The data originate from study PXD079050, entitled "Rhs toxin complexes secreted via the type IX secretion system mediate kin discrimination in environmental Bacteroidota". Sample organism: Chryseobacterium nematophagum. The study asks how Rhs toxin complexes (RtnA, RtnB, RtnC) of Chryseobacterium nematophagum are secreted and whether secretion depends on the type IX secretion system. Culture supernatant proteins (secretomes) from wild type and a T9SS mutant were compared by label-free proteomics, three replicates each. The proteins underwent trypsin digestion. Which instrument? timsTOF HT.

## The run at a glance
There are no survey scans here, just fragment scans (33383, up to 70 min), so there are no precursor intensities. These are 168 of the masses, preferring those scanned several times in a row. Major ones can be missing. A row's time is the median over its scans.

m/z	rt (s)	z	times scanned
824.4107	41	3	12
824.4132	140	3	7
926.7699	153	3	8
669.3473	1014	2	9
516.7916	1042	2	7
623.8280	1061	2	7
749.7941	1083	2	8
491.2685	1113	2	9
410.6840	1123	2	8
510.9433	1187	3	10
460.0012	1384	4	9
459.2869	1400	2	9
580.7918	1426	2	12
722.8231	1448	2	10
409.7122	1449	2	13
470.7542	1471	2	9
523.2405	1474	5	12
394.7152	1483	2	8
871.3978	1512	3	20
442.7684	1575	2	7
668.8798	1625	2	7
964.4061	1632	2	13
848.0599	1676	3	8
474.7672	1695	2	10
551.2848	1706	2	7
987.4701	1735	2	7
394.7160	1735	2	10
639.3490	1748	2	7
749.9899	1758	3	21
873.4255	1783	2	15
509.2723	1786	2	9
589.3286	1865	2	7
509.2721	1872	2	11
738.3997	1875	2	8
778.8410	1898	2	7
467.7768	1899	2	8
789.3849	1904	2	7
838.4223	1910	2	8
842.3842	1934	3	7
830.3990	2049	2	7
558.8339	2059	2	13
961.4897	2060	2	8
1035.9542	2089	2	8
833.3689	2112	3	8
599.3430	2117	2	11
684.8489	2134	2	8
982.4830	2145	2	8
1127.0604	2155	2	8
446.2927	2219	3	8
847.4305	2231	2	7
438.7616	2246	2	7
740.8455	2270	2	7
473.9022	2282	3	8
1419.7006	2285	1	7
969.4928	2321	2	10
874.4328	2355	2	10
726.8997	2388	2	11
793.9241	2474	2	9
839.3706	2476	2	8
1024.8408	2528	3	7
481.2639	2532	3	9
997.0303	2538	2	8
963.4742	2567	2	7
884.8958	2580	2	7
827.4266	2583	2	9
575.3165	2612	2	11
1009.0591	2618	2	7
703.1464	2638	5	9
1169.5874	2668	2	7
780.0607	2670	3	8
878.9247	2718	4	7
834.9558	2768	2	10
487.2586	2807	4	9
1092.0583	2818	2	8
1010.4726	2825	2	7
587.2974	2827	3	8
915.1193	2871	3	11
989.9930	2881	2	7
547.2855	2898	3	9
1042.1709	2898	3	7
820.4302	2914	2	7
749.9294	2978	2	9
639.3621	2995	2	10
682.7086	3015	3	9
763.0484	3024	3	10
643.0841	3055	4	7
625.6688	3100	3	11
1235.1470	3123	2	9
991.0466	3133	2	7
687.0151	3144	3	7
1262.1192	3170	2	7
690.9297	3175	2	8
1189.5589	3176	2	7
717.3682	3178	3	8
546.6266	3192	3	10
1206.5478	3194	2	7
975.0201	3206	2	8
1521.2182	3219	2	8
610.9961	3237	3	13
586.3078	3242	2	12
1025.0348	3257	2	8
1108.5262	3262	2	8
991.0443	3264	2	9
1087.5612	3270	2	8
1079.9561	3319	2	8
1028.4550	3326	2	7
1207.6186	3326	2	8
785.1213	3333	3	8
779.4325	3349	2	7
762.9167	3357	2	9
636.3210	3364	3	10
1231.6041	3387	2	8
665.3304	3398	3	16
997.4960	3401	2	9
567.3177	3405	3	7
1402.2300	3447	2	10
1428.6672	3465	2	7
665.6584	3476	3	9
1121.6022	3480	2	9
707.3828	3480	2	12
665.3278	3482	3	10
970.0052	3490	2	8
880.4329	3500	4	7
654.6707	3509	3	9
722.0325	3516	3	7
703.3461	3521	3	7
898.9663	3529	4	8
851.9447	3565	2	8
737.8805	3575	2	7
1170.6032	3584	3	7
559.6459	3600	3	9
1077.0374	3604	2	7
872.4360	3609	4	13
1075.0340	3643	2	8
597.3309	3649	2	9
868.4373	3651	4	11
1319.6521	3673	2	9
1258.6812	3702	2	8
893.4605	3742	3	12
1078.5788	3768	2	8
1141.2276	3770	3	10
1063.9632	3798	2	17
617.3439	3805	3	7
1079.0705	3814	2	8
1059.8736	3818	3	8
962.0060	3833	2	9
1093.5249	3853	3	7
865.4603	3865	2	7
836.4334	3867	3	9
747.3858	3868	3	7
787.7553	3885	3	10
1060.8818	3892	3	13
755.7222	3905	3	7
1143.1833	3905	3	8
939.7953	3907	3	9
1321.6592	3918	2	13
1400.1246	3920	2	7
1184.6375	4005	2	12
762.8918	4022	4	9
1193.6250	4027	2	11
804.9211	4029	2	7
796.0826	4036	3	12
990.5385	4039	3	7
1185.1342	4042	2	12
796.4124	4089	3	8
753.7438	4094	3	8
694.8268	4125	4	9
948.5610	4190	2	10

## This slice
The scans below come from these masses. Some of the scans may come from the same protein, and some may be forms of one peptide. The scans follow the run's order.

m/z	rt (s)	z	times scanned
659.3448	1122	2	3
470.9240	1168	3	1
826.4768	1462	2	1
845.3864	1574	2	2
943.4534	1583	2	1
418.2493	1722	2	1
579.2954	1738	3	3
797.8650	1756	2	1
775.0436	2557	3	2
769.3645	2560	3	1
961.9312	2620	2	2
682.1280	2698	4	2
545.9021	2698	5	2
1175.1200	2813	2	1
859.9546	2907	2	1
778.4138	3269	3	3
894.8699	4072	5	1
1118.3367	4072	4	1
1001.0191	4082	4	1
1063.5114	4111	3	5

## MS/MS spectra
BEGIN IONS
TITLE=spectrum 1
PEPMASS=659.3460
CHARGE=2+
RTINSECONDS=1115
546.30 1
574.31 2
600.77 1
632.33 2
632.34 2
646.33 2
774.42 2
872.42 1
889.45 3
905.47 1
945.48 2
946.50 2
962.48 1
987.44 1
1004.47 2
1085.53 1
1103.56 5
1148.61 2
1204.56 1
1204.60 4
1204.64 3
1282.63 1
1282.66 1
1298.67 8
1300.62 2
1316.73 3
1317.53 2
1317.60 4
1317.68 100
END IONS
Potential peptides: unassigned

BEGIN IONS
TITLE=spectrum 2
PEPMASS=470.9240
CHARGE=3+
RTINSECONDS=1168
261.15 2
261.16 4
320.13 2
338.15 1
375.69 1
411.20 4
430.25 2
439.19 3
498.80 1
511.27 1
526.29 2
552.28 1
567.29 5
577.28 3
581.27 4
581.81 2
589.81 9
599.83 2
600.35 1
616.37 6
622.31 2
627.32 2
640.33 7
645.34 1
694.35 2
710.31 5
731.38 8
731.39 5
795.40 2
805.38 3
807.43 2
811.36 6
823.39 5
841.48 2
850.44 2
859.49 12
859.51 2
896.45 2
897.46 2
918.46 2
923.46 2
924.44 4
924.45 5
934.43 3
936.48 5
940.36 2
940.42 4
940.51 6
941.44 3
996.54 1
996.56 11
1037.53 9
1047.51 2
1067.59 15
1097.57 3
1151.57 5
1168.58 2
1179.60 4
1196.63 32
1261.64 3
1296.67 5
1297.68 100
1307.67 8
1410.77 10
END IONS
Potential peptides:
  LTEAHKDELINK | firm, 99%
Protein: Peptidylprolyl isomerase (D1632_14250, A0A3M7L9P6)
Explained peaks: 261.15 = y2, 616.37 = y5, 731.39 = y6, 859.49 = y7, 430.25 = y7++, 996.54 = y8, 1067.59 = y9, 1196.63 = y10, 1297.68 = y11, 552.28 = b5, 795.40 = b7, 924.44 = b8, 1037.53 = b9, 841.48 = y7-H2O, 1179.60 = y10-NH3, 589.81 = y10-H2O++, 640.33 = y11-H2O++, 567.29 = b10-NH3++, 896.45 = a8, 338.15 = int(EAH), 439.19 = int(TEAH)

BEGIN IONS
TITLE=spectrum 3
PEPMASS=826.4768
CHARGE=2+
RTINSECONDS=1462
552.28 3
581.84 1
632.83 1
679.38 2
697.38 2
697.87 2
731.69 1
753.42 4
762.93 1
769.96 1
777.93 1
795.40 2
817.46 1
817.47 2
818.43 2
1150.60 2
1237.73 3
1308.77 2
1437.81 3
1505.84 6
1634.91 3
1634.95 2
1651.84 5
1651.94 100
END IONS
Compared with scan 2, the neutral mass is about 241.19 Da heavier. Shared peaks include scan 2's b5 and b7. Moved by the same mass: scan 2's y8 to 1237.73 (y10 here), y9 to 1308.77 (y11 here), y10 to 1437.81 (y12 here).
Potential peptides:
  LTEAHKDELINKLK | firm, 99%
Protein: Peptidylprolyl isomerase (D1632_14250, A0A3M7L9P6)
Explained peaks: 1237.73 = y10, 1308.77 = y11, 1437.81 = y12, 552.28 = b5, 795.40 = b7, 1150.60 = b10, 632.83 = b11++, 1505.84 = b13, 753.42 = b13++, 817.47 = prec-H2O++, 1651.94 = prec

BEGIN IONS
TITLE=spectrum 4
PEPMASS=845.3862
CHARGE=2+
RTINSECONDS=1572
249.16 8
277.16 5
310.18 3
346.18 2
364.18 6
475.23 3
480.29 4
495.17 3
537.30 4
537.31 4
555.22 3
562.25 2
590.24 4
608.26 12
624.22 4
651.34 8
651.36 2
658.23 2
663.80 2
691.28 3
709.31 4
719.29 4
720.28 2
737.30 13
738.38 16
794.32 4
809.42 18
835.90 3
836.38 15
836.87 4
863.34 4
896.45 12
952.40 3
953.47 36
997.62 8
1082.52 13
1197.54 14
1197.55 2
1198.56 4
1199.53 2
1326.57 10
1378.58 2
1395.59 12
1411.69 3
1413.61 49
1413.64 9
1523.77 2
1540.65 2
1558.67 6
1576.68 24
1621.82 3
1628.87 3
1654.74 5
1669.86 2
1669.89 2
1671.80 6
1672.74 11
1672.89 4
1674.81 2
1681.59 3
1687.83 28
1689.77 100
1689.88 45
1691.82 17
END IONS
Potential peptides:
  IYSEDEGSASNGGLYK | firm, 99%
Protein: Peptidylprolyl isomerase (D1632_14250, A0A3M7L9P6)
Explained peaks: 310.18 = y2, 480.29 = y4, 537.30 = y5, 651.34 = y6, 738.38 = y7, 809.42 = y8, 896.45 = y9, 953.47 = y10, 1082.52 = y11, 1197.54 = y12, 1326.57 = y13, 663.80 = y13++, 1413.61 = y14, 1576.68 = y15, 277.16 = b2, 364.18 = b3, 608.26 = b5, 737.30 = b6, 794.32 = b7, 952.40 = b9, 1395.59 = y14-H2O, 1558.67 = y15-H2O, 346.18 = b3-H2O, 475.23 = b4-H2O, 590.24 = b5-H2O, 719.29 = b6-H2O, 863.34 = b8-H2O, 249.16 = a2, 709.31 = a6, 836.38 = prec-H2O++, 836.87 = prec-NH3++, 1689.77 = prec, 495.17 = int(YSED)

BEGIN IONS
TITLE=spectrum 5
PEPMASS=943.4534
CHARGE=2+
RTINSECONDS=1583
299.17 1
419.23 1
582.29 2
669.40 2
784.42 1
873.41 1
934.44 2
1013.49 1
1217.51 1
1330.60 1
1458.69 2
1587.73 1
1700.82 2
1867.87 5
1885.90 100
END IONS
Potential peptides:
  NAIEKIDNDQYYGQSK | firm, 99%
Protein: Peptidylprolyl isomerase (D1632_14250, A0A3M7L9P6)
Explained peaks: 419.23 = y4, 582.29 = y5, 873.41 = y7, 1217.51 = y10, 1330.60 = y11, 1458.69 = y12, 1587.73 = y13, 1700.82 = y14, 299.17 = b3, 669.40 = b6, 784.42 = b7, 1013.49 = b9, 934.44 = prec-H2O++, 1885.90 = prec

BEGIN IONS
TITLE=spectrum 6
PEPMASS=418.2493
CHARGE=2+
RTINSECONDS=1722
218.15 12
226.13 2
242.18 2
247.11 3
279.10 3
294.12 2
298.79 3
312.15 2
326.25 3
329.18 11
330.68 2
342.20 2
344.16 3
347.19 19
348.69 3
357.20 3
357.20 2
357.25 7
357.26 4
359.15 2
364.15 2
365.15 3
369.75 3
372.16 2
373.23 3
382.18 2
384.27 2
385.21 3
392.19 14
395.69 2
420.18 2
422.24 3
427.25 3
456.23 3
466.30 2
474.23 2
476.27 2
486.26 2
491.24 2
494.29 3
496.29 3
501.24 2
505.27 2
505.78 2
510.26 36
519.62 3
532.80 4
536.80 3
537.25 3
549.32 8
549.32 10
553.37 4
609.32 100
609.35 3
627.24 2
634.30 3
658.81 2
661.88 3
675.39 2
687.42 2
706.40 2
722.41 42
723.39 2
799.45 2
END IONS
Potential peptides:
  LLVYEAK | firm, 98%
Protein: Peptidylprolyl isomerase (D1632_14250, A0A3M7L9P6)
Explained peaks: 218.15 = y2, 347.19 = y3, 510.26 = y4, 609.32 = y5, 722.41 = y6, 326.25 = b3, 329.18 = y3-H2O, 364.15 = int(YEA), 392.19 = int(VYE), 505.27 = int(LVYE)

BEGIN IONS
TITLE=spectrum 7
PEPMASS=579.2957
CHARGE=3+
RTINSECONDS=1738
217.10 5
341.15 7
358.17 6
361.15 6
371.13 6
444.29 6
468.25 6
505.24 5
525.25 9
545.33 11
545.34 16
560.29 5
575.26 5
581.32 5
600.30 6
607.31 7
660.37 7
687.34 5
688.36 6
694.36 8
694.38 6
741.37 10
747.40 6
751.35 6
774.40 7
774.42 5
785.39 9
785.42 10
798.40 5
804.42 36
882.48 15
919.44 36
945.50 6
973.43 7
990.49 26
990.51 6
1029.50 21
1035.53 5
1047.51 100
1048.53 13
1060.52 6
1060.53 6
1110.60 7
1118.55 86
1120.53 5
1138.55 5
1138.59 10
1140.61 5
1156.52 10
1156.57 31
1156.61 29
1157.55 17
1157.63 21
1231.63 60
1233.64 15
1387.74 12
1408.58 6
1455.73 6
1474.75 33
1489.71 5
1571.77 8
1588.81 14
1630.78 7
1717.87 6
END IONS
Potential peptides:
  FNSGVIAGADGSDKIER | firm, 99%
Protein: Peptidylprolyl isomerase (D1632_14250, A0A3M7L9P6)
Explained peaks: 545.34 = y4, 660.37 = y5, 747.40 = y6, 804.42 = y7, 919.44 = y8, 990.49 = y9, 1047.51 = y10, 1118.55 = y11, 1231.63 = y12, 1387.74 = y14, 694.36 = y14++, 1474.75 = y15, 1588.81 = y16, 505.24 = b5, 1029.50 = y10-H2O, 607.31 = y12-H2O++, 1571.77 = y16-NH3, 358.17 = int(NSGV)

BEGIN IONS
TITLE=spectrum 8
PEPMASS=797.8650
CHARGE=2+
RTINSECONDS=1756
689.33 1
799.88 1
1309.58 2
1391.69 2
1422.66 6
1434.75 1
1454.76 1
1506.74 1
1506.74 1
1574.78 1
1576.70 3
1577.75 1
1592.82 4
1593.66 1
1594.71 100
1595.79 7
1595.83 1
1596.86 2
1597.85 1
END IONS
Potential peptides:
  GDITAAFDDEDNRR | tentative, 60%
Protein: Peptidylprolyl isomerase (D1632_14250, A0A3M7L9P6), if the peptide is right
Explained peaks: 689.33 = y5, 1309.58 = y11, 1422.66 = y12, 1594.71 = prec

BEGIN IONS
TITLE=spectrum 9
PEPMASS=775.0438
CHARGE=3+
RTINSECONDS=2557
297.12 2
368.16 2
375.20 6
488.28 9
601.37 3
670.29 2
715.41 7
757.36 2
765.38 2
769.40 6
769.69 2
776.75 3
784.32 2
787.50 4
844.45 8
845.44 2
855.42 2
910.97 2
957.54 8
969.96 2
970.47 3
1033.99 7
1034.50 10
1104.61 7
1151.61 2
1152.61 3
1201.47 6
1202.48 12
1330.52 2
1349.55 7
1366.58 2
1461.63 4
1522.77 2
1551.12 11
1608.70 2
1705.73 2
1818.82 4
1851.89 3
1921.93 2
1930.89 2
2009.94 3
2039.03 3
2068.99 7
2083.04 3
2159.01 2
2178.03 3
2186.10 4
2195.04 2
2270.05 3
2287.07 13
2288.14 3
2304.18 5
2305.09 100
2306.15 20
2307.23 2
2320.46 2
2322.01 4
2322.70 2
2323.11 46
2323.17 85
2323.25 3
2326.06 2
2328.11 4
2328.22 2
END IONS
Potential peptides:
  QQGASNTDKC(+57.02)EFLENLINNK | firm, 99%
Protein: Peptidylprolyl isomerase (D1632_14250, A0A3M7L9P6)
Explained peaks: 375.20 = y3, 488.28 = y4, 601.37 = y5, 715.41 = y6, 844.45 = y7, 957.54 = y8, 1104.61 = y9, 1851.89 = y15, 969.96 = y16++, 1033.99 = y18++, 2195.04 = y19, 1366.58 = b12, 1608.70 = b14, 2178.03 = y19-NH3, 297.12 = b3-NH3, 368.16 = b4-NH3, 784.32 = b8-H2O, 1202.48 = b11-NH3, 1349.55 = b12-NH3, 1461.63 = b13-H2O, 1705.73 = b15-NH3, 1930.89 = b17-H2O, 2323.11 = prec, 970.47 = y16++ M+1, 1034.50 = y18++ M+1

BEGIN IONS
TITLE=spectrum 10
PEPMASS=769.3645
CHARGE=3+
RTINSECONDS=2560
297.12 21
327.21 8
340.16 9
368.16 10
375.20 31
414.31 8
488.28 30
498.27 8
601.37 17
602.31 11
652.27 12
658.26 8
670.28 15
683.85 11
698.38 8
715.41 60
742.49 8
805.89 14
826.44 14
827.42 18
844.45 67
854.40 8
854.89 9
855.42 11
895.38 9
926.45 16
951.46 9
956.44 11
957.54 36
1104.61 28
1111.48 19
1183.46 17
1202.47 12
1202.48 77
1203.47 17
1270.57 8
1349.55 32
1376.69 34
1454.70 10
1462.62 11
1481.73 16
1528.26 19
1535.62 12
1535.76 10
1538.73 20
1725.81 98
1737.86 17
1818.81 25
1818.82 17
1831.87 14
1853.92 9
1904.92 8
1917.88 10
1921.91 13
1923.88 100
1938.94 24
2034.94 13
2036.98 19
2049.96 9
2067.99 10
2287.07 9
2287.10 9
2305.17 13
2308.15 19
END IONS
Against scan 9, the neutral mass is about 17.04 Da lighter. Recurring here: scan 9's y3, y4, y5, y6, y7, y8 and y9. Moved by the same mass: scan 9's b12 to 1349.55.
Potential peptides:
  (-17.03)-QQGASNTDKC(+57.02)EFLENLINNK | firm, 99%
Protein: Peptidylprolyl isomerase (D1632_14250, A0A3M7L9P6)
Explained peaks: 375.20 = y3, 488.28 = y4, 601.37 = y5, 715.41 = y6, 844.45 = y7, 957.54 = y8, 1104.61 = y9, 1737.86 = y14, 926.45 = y15++, 1938.94 = y16, 297.12 = b3, 368.16 = b4, 670.28 = b7, 1202.47 = b11, 1349.55 = b12, 1462.62 = b13, 1818.81 = b16, 698.38 = y6-NH3, 826.44 = y7-H2O, 827.42 = y7-NH3, 1921.91 = y16-NH3, 2049.96 = y18-NH3, 652.27 = b7-H2O, 895.38 = b9-H2O, 340.16 = a4, 1203.47 = b11 M+1

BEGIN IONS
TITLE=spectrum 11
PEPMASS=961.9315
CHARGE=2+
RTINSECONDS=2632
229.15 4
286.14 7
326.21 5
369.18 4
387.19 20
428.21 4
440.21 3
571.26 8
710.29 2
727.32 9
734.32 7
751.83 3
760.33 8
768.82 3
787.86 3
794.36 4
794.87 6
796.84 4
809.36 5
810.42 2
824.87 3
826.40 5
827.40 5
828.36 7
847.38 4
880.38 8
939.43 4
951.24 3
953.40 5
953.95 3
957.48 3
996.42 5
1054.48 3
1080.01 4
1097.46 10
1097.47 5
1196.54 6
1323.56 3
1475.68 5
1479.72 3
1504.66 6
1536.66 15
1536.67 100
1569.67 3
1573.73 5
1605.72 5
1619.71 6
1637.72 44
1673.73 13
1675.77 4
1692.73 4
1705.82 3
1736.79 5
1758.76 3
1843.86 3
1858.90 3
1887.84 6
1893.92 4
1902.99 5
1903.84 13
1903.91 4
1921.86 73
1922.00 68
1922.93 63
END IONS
Potential peptides:
  ADVTPNEVTDFYNM(+15.99)YK | firm, 99%
Protein: Peptidylprolyl isomerase (D1632_14250, A0A3M7L9P6)
Explained peaks: 571.26 = y4, 734.32 = y5, 996.42 = y7, 1097.47 = y8, 1196.54 = y9, 1536.66 = y12, 768.82 = y12++, 1637.72 = y13, 1736.79 = y14, 286.14 = b3, 387.19 = b4, 727.32 = b7, 826.40 = b8, 760.33 = y12-NH3++, 1573.73 = y13-CH4SO, 1619.71 = y13-H2O, 369.18 = b4-H2O, 710.29 = b7-NH3, 809.36 = b8-NH3, 1758.76 = b15-H2O, 953.40 = prec-NH3++, 827.40 = b8 M+1

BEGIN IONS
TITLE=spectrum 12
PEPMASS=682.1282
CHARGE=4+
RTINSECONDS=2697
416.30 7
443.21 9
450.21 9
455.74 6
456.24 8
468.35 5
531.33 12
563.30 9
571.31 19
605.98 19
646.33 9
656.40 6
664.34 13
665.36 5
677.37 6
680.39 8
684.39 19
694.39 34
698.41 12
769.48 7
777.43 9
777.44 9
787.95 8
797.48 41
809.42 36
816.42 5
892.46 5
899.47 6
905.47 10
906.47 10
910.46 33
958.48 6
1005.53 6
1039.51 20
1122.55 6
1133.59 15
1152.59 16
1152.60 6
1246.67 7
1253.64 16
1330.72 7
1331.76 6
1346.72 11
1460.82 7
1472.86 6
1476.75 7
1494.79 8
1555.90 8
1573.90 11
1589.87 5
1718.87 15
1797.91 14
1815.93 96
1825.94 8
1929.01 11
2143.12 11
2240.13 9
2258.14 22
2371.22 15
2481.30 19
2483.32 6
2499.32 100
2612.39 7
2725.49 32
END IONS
Potential peptides:
  IIKIDDVIPSHQITLETDYDRIK | firm, 99%
Protein: Peptidylprolyl isomerase (D1632_14250, A0A3M7L9P6)
Explained peaks: 416.30 = y3, 531.33 = y4, 694.39 = y5, 809.42 = y6, 910.46 = y7, 455.74 = y7++, 1039.51 = y8, 1152.59 = y9, 1253.64 = y10, 1494.79 = y12, 816.42 = y13++, 1718.87 = y14, 1815.93 = y15, 605.98 = y15+++, 1929.01 = y16, 2143.12 = y18, 2258.14 = y19, 2371.22 = y20, 2499.32 = y21, 2612.39 = y22, 468.35 = b4, 698.41 = b6, 797.48 = b7, 680.39 = b12++, 1472.86 = b13, 1573.90 = b14, 677.37 = y5-NH3, 892.46 = y7-H2O, 1797.91 = y15-H2O, 899.47 = y15-H2O++, 1005.53 = y17-H2O++, 2240.13 = y19-H2O, 2481.30 = y21-H2O, 1555.90 = b14-H2O, 769.48 = a7, 2725.49 = prec, 443.21 = int(IDDV), 450.21 = int(PSHQ), 563.30 = int(PSHQI), 664.34 = int(PSHQIT)

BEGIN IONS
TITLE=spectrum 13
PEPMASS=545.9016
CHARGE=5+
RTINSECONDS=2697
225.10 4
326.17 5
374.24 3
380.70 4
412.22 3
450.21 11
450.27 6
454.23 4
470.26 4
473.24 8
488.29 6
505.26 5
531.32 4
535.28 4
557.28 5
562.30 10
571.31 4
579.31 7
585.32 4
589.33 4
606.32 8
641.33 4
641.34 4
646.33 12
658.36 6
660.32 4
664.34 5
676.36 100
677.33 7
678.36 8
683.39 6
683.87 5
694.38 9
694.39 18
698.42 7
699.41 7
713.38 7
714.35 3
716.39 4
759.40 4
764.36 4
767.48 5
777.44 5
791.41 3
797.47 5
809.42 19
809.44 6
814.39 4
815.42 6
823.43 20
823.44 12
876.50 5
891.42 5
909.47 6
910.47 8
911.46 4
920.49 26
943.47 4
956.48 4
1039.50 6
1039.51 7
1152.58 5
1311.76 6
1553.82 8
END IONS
The same neutral mass as scan 12, in a different charge state and at about the same time. The peaks in common include scan 12's b6, b7, y4, y5, y6, y7, y8 and y9.
Potential peptides:
  IIKIDDVIPSHQITLETDYDRIK | good, 90%
Protein: Peptidylprolyl isomerase (D1632_14250, A0A3M7L9P6)
Explained peaks: 531.32 = y4, 694.39 = y5, 809.42 = y6, 910.47 = y7, 1039.50 = y8, 1152.58 = y9, 683.87 = y11++, 698.42 = b6, 797.47 = b7, 676.36 = y5-H2O, 791.41 = y6-H2O, 956.48 = y16-NH3++, 450.21 = int(PSHQ), 664.34 = int(PSHQIT)

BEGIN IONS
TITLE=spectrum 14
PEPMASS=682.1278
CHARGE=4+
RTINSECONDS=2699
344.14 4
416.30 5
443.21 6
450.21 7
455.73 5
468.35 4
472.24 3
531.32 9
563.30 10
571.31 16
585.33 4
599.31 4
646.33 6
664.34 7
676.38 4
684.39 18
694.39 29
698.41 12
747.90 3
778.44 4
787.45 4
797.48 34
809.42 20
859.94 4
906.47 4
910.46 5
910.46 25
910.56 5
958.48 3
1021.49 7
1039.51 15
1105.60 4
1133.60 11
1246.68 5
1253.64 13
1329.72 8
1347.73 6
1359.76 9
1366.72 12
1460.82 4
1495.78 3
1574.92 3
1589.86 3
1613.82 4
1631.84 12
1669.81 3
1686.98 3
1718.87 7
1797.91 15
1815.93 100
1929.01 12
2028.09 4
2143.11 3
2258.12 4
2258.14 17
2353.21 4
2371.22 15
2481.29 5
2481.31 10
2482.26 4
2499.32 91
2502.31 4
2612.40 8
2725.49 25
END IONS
Same precursor as scan 12 and at about the same time. The peaks in common include scan 12's y14, y15, y16, y18, y19, y20, y21 and y22.
Potential peptides:
  IIKIDDVIPSHQITLETDYDRIK | firm, 99%
Protein: Peptidylprolyl isomerase (D1632_14250, A0A3M7L9P6)
Explained peaks: 416.30 = y3, 531.32 = y4, 694.39 = y5, 809.42 = y6, 910.46 = y7, 455.73 = y7++, 1039.51 = y8, 1253.64 = y10, 1366.72 = y11, 747.90 = y12++, 1631.84 = y13, 1718.87 = y14, 859.94 = y14++, 1815.93 = y15, 1929.01 = y16, 2028.09 = y17, 2143.11 = y18, 2258.12 = y19, 2371.22 = y20, 2499.32 = y21, 2612.40 = y22, 468.35 = b4, 698.41 = b6, 797.48 = b7, 910.56 = b8, 1359.76 = b12, 787.45 = b14++, 1686.98 = b15, 676.38 = y5-H2O, 1021.49 = y8-H2O, 1613.82 = y13-H2O, 1797.91 = y15-H2O, 2353.21 = y20-H2O, 2481.29 = y21-H2O, 2482.26 = y21-NH3, 778.44 = b14-H2O++, 2725.49 = prec, 344.14 = int(IDD), 443.21 = int(IDDV), 450.21 = int(PSHQ), 472.24 = int(KIDD), 563.30 = int(PSHQI), 664.34 = int(PSHQIT)

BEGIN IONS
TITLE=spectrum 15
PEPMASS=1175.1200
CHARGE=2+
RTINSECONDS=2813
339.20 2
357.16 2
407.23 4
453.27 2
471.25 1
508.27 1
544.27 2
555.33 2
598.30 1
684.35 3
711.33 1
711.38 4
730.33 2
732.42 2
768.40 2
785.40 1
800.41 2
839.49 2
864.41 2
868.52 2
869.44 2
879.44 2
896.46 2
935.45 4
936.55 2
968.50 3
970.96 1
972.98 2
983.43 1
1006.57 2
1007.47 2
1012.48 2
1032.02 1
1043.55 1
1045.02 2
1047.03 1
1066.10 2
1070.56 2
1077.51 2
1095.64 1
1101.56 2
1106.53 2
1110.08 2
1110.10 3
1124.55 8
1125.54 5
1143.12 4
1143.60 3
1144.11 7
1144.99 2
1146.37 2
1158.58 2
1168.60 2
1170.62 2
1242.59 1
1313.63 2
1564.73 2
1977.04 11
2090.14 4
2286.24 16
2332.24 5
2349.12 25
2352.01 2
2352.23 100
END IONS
Potential peptides:
  MQLPQIKDEVSIAQIM(+15.99)TYPK | good, 90%
Protein: Peptidylprolyl isomerase (D1632_14250, A0A3M7L9P6)
Explained peaks: 407.23 = y3, 508.27 = y4, 768.40 = y6, 896.46 = y7, 1977.04 = y17, 2090.14 = y18, 598.30 = b5, 711.38 = b6, 839.49 = b7, 879.44 = y7-NH3, 1045.02 = b18-NH3++

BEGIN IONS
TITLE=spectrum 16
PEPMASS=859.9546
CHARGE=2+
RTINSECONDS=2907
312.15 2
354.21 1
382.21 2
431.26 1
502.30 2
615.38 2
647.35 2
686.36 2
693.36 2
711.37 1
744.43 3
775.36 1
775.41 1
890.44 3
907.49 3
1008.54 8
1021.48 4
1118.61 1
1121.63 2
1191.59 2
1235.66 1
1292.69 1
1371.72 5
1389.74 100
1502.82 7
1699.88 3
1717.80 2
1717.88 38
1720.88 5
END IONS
Potential peptides:
  ESIPGNITYELAGLNK | firm, 99%
Protein: Peptidylprolyl isomerase (D1632_14250, A0A3M7L9P6)
Explained peaks: 431.26 = y4, 502.30 = y5, 615.38 = y6, 744.43 = y7, 907.49 = y8, 1008.54 = y9, 1121.63 = y10, 1235.66 = y11, 1292.69 = y12, 1389.74 = y13, 1502.82 = y14, 711.37 = b7, 1371.72 = y13-H2O, 686.36 = y13-H2O++, 312.15 = b3-H2O, 693.36 = b7-H2O, 382.21 = int(IPGN)

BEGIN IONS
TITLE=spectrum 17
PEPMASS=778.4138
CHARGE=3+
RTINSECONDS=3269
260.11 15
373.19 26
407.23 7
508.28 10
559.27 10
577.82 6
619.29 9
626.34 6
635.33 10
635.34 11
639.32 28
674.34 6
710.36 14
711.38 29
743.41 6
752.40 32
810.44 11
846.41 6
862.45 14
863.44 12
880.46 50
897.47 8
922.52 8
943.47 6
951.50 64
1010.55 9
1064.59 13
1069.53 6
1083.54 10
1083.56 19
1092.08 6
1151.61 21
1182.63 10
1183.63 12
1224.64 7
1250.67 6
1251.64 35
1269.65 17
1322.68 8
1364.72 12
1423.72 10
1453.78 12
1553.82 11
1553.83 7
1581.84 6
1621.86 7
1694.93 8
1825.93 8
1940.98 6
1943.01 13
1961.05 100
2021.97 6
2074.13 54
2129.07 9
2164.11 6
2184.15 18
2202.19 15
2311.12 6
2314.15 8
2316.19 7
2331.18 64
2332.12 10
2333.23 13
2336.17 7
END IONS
Relative to scan 15, the neutral mass is about 16.01 Da lighter. Recurring here: that scan's b6, y3 and y4. Moved by the same mass: that scan's y6 to 752.40, y7 to 880.46, y17 to 1961.05, y18 to 2074.13.
Potential peptides:
  MQLPQIKDEVSIAQIMTYPK | firm, 99%
Protein: Peptidylprolyl isomerase (D1632_14250, A0A3M7L9P6)
Explained peaks: 407.23 = y3, 508.28 = y4, 639.32 = y5, 752.40 = y6, 880.46 = y7, 951.50 = y8, 1064.59 = y9, 1151.61 = y10, 1250.67 = y11, 1961.05 = y17, 2074.13 = y18, 2202.19 = y19, 260.11 = b2, 373.19 = b3, 711.38 = b6, 1083.56 = b9, 1182.63 = b10, 1269.65 = b11, 635.33 = b11++, 1453.78 = b13, 1581.84 = b14, 1694.93 = b15, 1825.93 = b16, 862.45 = y7-H2O, 863.44 = y7-NH3, 1943.01 = y17-H2O, 2184.15 = y19-H2O, 1251.64 = b11-H2O, 1364.72 = b12-H2O, 2333.23 = prec, 1183.63 = b10 M+1

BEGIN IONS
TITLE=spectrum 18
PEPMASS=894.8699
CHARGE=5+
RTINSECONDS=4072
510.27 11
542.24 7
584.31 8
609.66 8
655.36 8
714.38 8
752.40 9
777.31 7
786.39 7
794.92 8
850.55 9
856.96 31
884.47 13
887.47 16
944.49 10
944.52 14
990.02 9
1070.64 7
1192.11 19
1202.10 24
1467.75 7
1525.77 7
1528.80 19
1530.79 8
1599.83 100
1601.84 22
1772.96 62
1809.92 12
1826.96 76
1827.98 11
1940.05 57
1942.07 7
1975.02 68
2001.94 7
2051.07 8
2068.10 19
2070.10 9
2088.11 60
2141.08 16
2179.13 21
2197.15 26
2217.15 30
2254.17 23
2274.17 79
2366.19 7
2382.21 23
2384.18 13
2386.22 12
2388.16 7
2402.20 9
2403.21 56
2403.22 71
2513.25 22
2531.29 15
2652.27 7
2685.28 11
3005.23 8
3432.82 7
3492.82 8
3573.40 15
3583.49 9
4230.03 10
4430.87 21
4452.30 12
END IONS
Potential peptides:
  NINKGQMVKPFEAAALNLQEGEISDPIESEFGYHIIQLVK | good, 90%
Protein: Peptidylprolyl isomerase (D1632_14250, A0A3M7L9P6)
Explained peaks: 850.55 = y7, 1070.64 = y9, 1772.96 = y15, 944.49 = y16++, 1975.02 = y17, 2088.11 = y18, 2217.15 = y19, 2274.17 = y20, 2403.21 = y21, 1202.10 = y21++, 2531.29 = y22, 655.36 = b6, 786.39 = b7, 1528.80 = b14, 510.27 = b14+++, 1599.83 = b15, 856.96 = b16++, 1826.96 = b17, 609.66 = b17+++, 1940.05 = b18, 2068.10 = b19, 2197.15 = b20, 2254.17 = b21, 1192.11 = b22++, 2070.10 = y18-H2O, 2513.25 = y22-H2O, 1809.92 = b17-NH3, 2051.07 = b19-NH3, 2179.13 = b20-H2O, 2366.19 = b22-NH3

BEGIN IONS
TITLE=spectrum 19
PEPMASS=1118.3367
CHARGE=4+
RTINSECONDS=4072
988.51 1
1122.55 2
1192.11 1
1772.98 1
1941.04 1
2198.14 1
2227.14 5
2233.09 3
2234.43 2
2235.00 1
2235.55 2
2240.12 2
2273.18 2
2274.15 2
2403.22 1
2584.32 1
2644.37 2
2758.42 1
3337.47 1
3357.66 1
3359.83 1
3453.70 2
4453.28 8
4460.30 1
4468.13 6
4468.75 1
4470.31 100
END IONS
Same neutral mass as scan 18, in a different charge state and at about the same time. The peaks in common include that scan's b22++, y15, y20 and y21.
Potential peptides:
  NINKGQMVKPFEAAALNLQEGEISDPIESEFGYHIIQLVK | tentative, 60%
Protein: Peptidylprolyl isomerase (D1632_14250, A0A3M7L9P6), if the peptide is right
Explained peaks: 1772.98 = y15, 2274.15 = y20, 2403.22 = y21, 2644.37 = y23, 2758.42 = y24, 1192.11 = b22++, 4470.31 = prec

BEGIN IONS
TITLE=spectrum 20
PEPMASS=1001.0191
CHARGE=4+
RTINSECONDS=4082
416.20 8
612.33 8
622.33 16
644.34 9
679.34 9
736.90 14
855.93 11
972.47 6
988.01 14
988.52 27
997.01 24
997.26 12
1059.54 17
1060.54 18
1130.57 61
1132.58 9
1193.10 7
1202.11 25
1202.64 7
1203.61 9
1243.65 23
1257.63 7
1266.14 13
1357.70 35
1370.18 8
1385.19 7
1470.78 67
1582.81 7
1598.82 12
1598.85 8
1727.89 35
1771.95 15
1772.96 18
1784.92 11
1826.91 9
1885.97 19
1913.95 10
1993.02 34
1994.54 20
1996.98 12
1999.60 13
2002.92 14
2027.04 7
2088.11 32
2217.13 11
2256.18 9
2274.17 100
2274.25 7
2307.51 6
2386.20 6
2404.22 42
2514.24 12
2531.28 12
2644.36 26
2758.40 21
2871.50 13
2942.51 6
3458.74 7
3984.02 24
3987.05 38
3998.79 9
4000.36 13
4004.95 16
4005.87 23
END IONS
Compared with scan 18, this peptide measures about 469.27 Da lighter. Shared peaks include scan 18's y15, y18, y19, y20, y21++ and y22. Shifted by that mass, divided by the ion's charge: that scan's b14 to 1059.54 (b10 here), b15 to 1130.57 (b11 here), b16++ to 622.33 (b12++ here), b17 to 1357.70 (b13 here), b18 to 1470.78 (b14 here).
Potential peptides:
  GQMVKPFEAAALNLQEGEISDPIESEFGYHIIQLVK | good, 90%
Protein: Peptidylprolyl isomerase (D1632_14250, A0A3M7L9P6)
Explained peaks: 1772.96 = y15, 988.01 = y17++, 2088.11 = y18, 2217.13 = y19, 2274.17 = y20, 1202.11 = y21++, 2531.28 = y22, 1266.14 = y22++, 2644.36 = y23, 2758.40 = y24, 2871.50 = y25, 2942.51 = y26, 416.20 = b4, 1059.54 = b10, 1130.57 = b11, 1243.65 = b12, 622.33 = b12++, 1357.70 = b13, 1470.78 = b14, 1598.82 = b15, 1727.89 = b16, 1784.92 = b17, 1913.95 = b18, 2027.04 = b19, 2256.18 = y20-H2O, 2386.20 = y21-NH3, 1193.10 = y21-H2O++, 2514.24 = y22-NH3, 1257.63 = y22-NH3++, 855.93 = b16-NH3++, 988.52 = y17++ M+1, 1060.54 = b10 M+1

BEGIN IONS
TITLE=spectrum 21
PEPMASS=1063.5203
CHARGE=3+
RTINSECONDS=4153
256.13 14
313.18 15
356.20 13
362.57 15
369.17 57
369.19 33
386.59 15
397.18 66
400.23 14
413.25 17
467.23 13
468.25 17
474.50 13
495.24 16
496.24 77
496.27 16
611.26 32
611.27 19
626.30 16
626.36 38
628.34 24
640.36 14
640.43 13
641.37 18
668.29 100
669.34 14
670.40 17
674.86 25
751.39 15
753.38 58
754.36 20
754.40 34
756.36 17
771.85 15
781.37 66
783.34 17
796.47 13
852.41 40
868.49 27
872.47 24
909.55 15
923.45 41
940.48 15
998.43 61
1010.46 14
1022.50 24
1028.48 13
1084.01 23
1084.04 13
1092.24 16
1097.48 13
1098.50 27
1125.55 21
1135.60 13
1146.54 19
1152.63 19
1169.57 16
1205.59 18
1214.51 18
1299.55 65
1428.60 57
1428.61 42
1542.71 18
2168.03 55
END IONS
Potential peptides:
  (-17.03)-QGDLVDGIAAVIGNEIVLESDVDEQMNYAK | firm, 99%
Protein: Peptidylprolyl isomerase (D1632_14250, A0A3M7L9P6)
Explained peaks: 626.30 = y5, 754.36 = y6, 998.43 = y8, 1097.48 = y9, 1299.55 = y11, 1428.60 = y12, 1084.01 = y19++, 397.18 = b4, 496.24 = b5, 611.27 = b6, 668.29 = b7, 781.37 = b8, 852.41 = b9, 923.45 = b10, 1022.50 = b11, 1135.60 = b12, 369.17 = y6-NH3++, 753.38 = a8

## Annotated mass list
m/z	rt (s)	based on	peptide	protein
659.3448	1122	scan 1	unlabelled	-
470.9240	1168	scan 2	LTEAHKDELINK	Peptidylprolyl isomerase (A0A3M7L9P6)
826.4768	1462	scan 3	LTEAHKDELINKLK	Peptidylprolyl isomerase (A0A3M7L9P6)
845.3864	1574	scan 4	IYSEDEGSASNGGLYK	Peptidylprolyl isomerase (A0A3M7L9P6)
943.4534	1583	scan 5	NAIEKIDNDQYYGQSK	Peptidylprolyl isomerase (A0A3M7L9P6)
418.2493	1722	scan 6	LLVYEAK	Peptidylprolyl isomerase (A0A3M7L9P6)
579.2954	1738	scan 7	FNSGVIAGADGSDKIER	Peptidylprolyl isomerase (A0A3M7L9P6)
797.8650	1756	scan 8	GDITAAFDDEDNRR (uncertain)	Peptidylprolyl isomerase (A0A3M7L9P6), if the peptide is right
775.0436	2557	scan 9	QQGASNTDKC(+57.02)EFLENLINNK	Peptidylprolyl isomerase (A0A3M7L9P6)
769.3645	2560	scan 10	(-17.03)-QQGASNTDKC(+57.02)EFLENLINNK	Peptidylprolyl isomerase (A0A3M7L9P6)
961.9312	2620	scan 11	ADVTPNEVTDFYNM(+15.99)YK	Peptidylprolyl isomerase (A0A3M7L9P6)
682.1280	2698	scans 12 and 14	IIKIDDVIPSHQITLETDYDRIK	Peptidylprolyl isomerase (A0A3M7L9P6)
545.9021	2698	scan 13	IIKIDDVIPSHQITLETDYDRIK	Peptidylprolyl isomerase (A0A3M7L9P6)
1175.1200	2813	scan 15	MQLPQIKDEVSIAQIM(+15.99)TYPK	Peptidylprolyl isomerase (A0A3M7L9P6)
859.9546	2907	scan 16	ESIPGNITYELAGLNK	Peptidylprolyl isomerase (A0A3M7L9P6)
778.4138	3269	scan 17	MQLPQIKDEVSIAQIMTYPK	Peptidylprolyl isomerase (A0A3M7L9P6)
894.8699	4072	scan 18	NINKGQMVKPFEAAALNLQEGEISDPIESEFGYHIIQLVK	Peptidylprolyl isomerase (A0A3M7L9P6)
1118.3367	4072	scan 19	NINKGQMVKPFEAAALNLQEGEISDPIESEFGYHIIQLVK (uncertain)	Peptidylprolyl isomerase (A0A3M7L9P6), if the peptide is right
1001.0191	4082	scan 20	GQMVKPFEAAALNLQEGEISDPIESEFGYHIIQLVK	Peptidylprolyl isomerase (A0A3M7L9P6)
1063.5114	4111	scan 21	(-17.03)-QGDLVDGIAAVIGNEIVLESDVDEQMNYAK	Peptidylprolyl isomerase (A0A3M7L9P6)

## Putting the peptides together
- Scans 2, 3, 4, 5, 6, 7, 9, 10, 11, 12, 13, 14, 15, 16, 17, 18, 20 and 21: 14 peptides of Peptidylprolyl isomerase (D1632_14250, A0A3M7L9P6). These scans cover residues 29-85, 132-147, 155-204, 222-277, 335-367 and 386-408 of its 455 residues. Scans 8 and 19 may belong here too.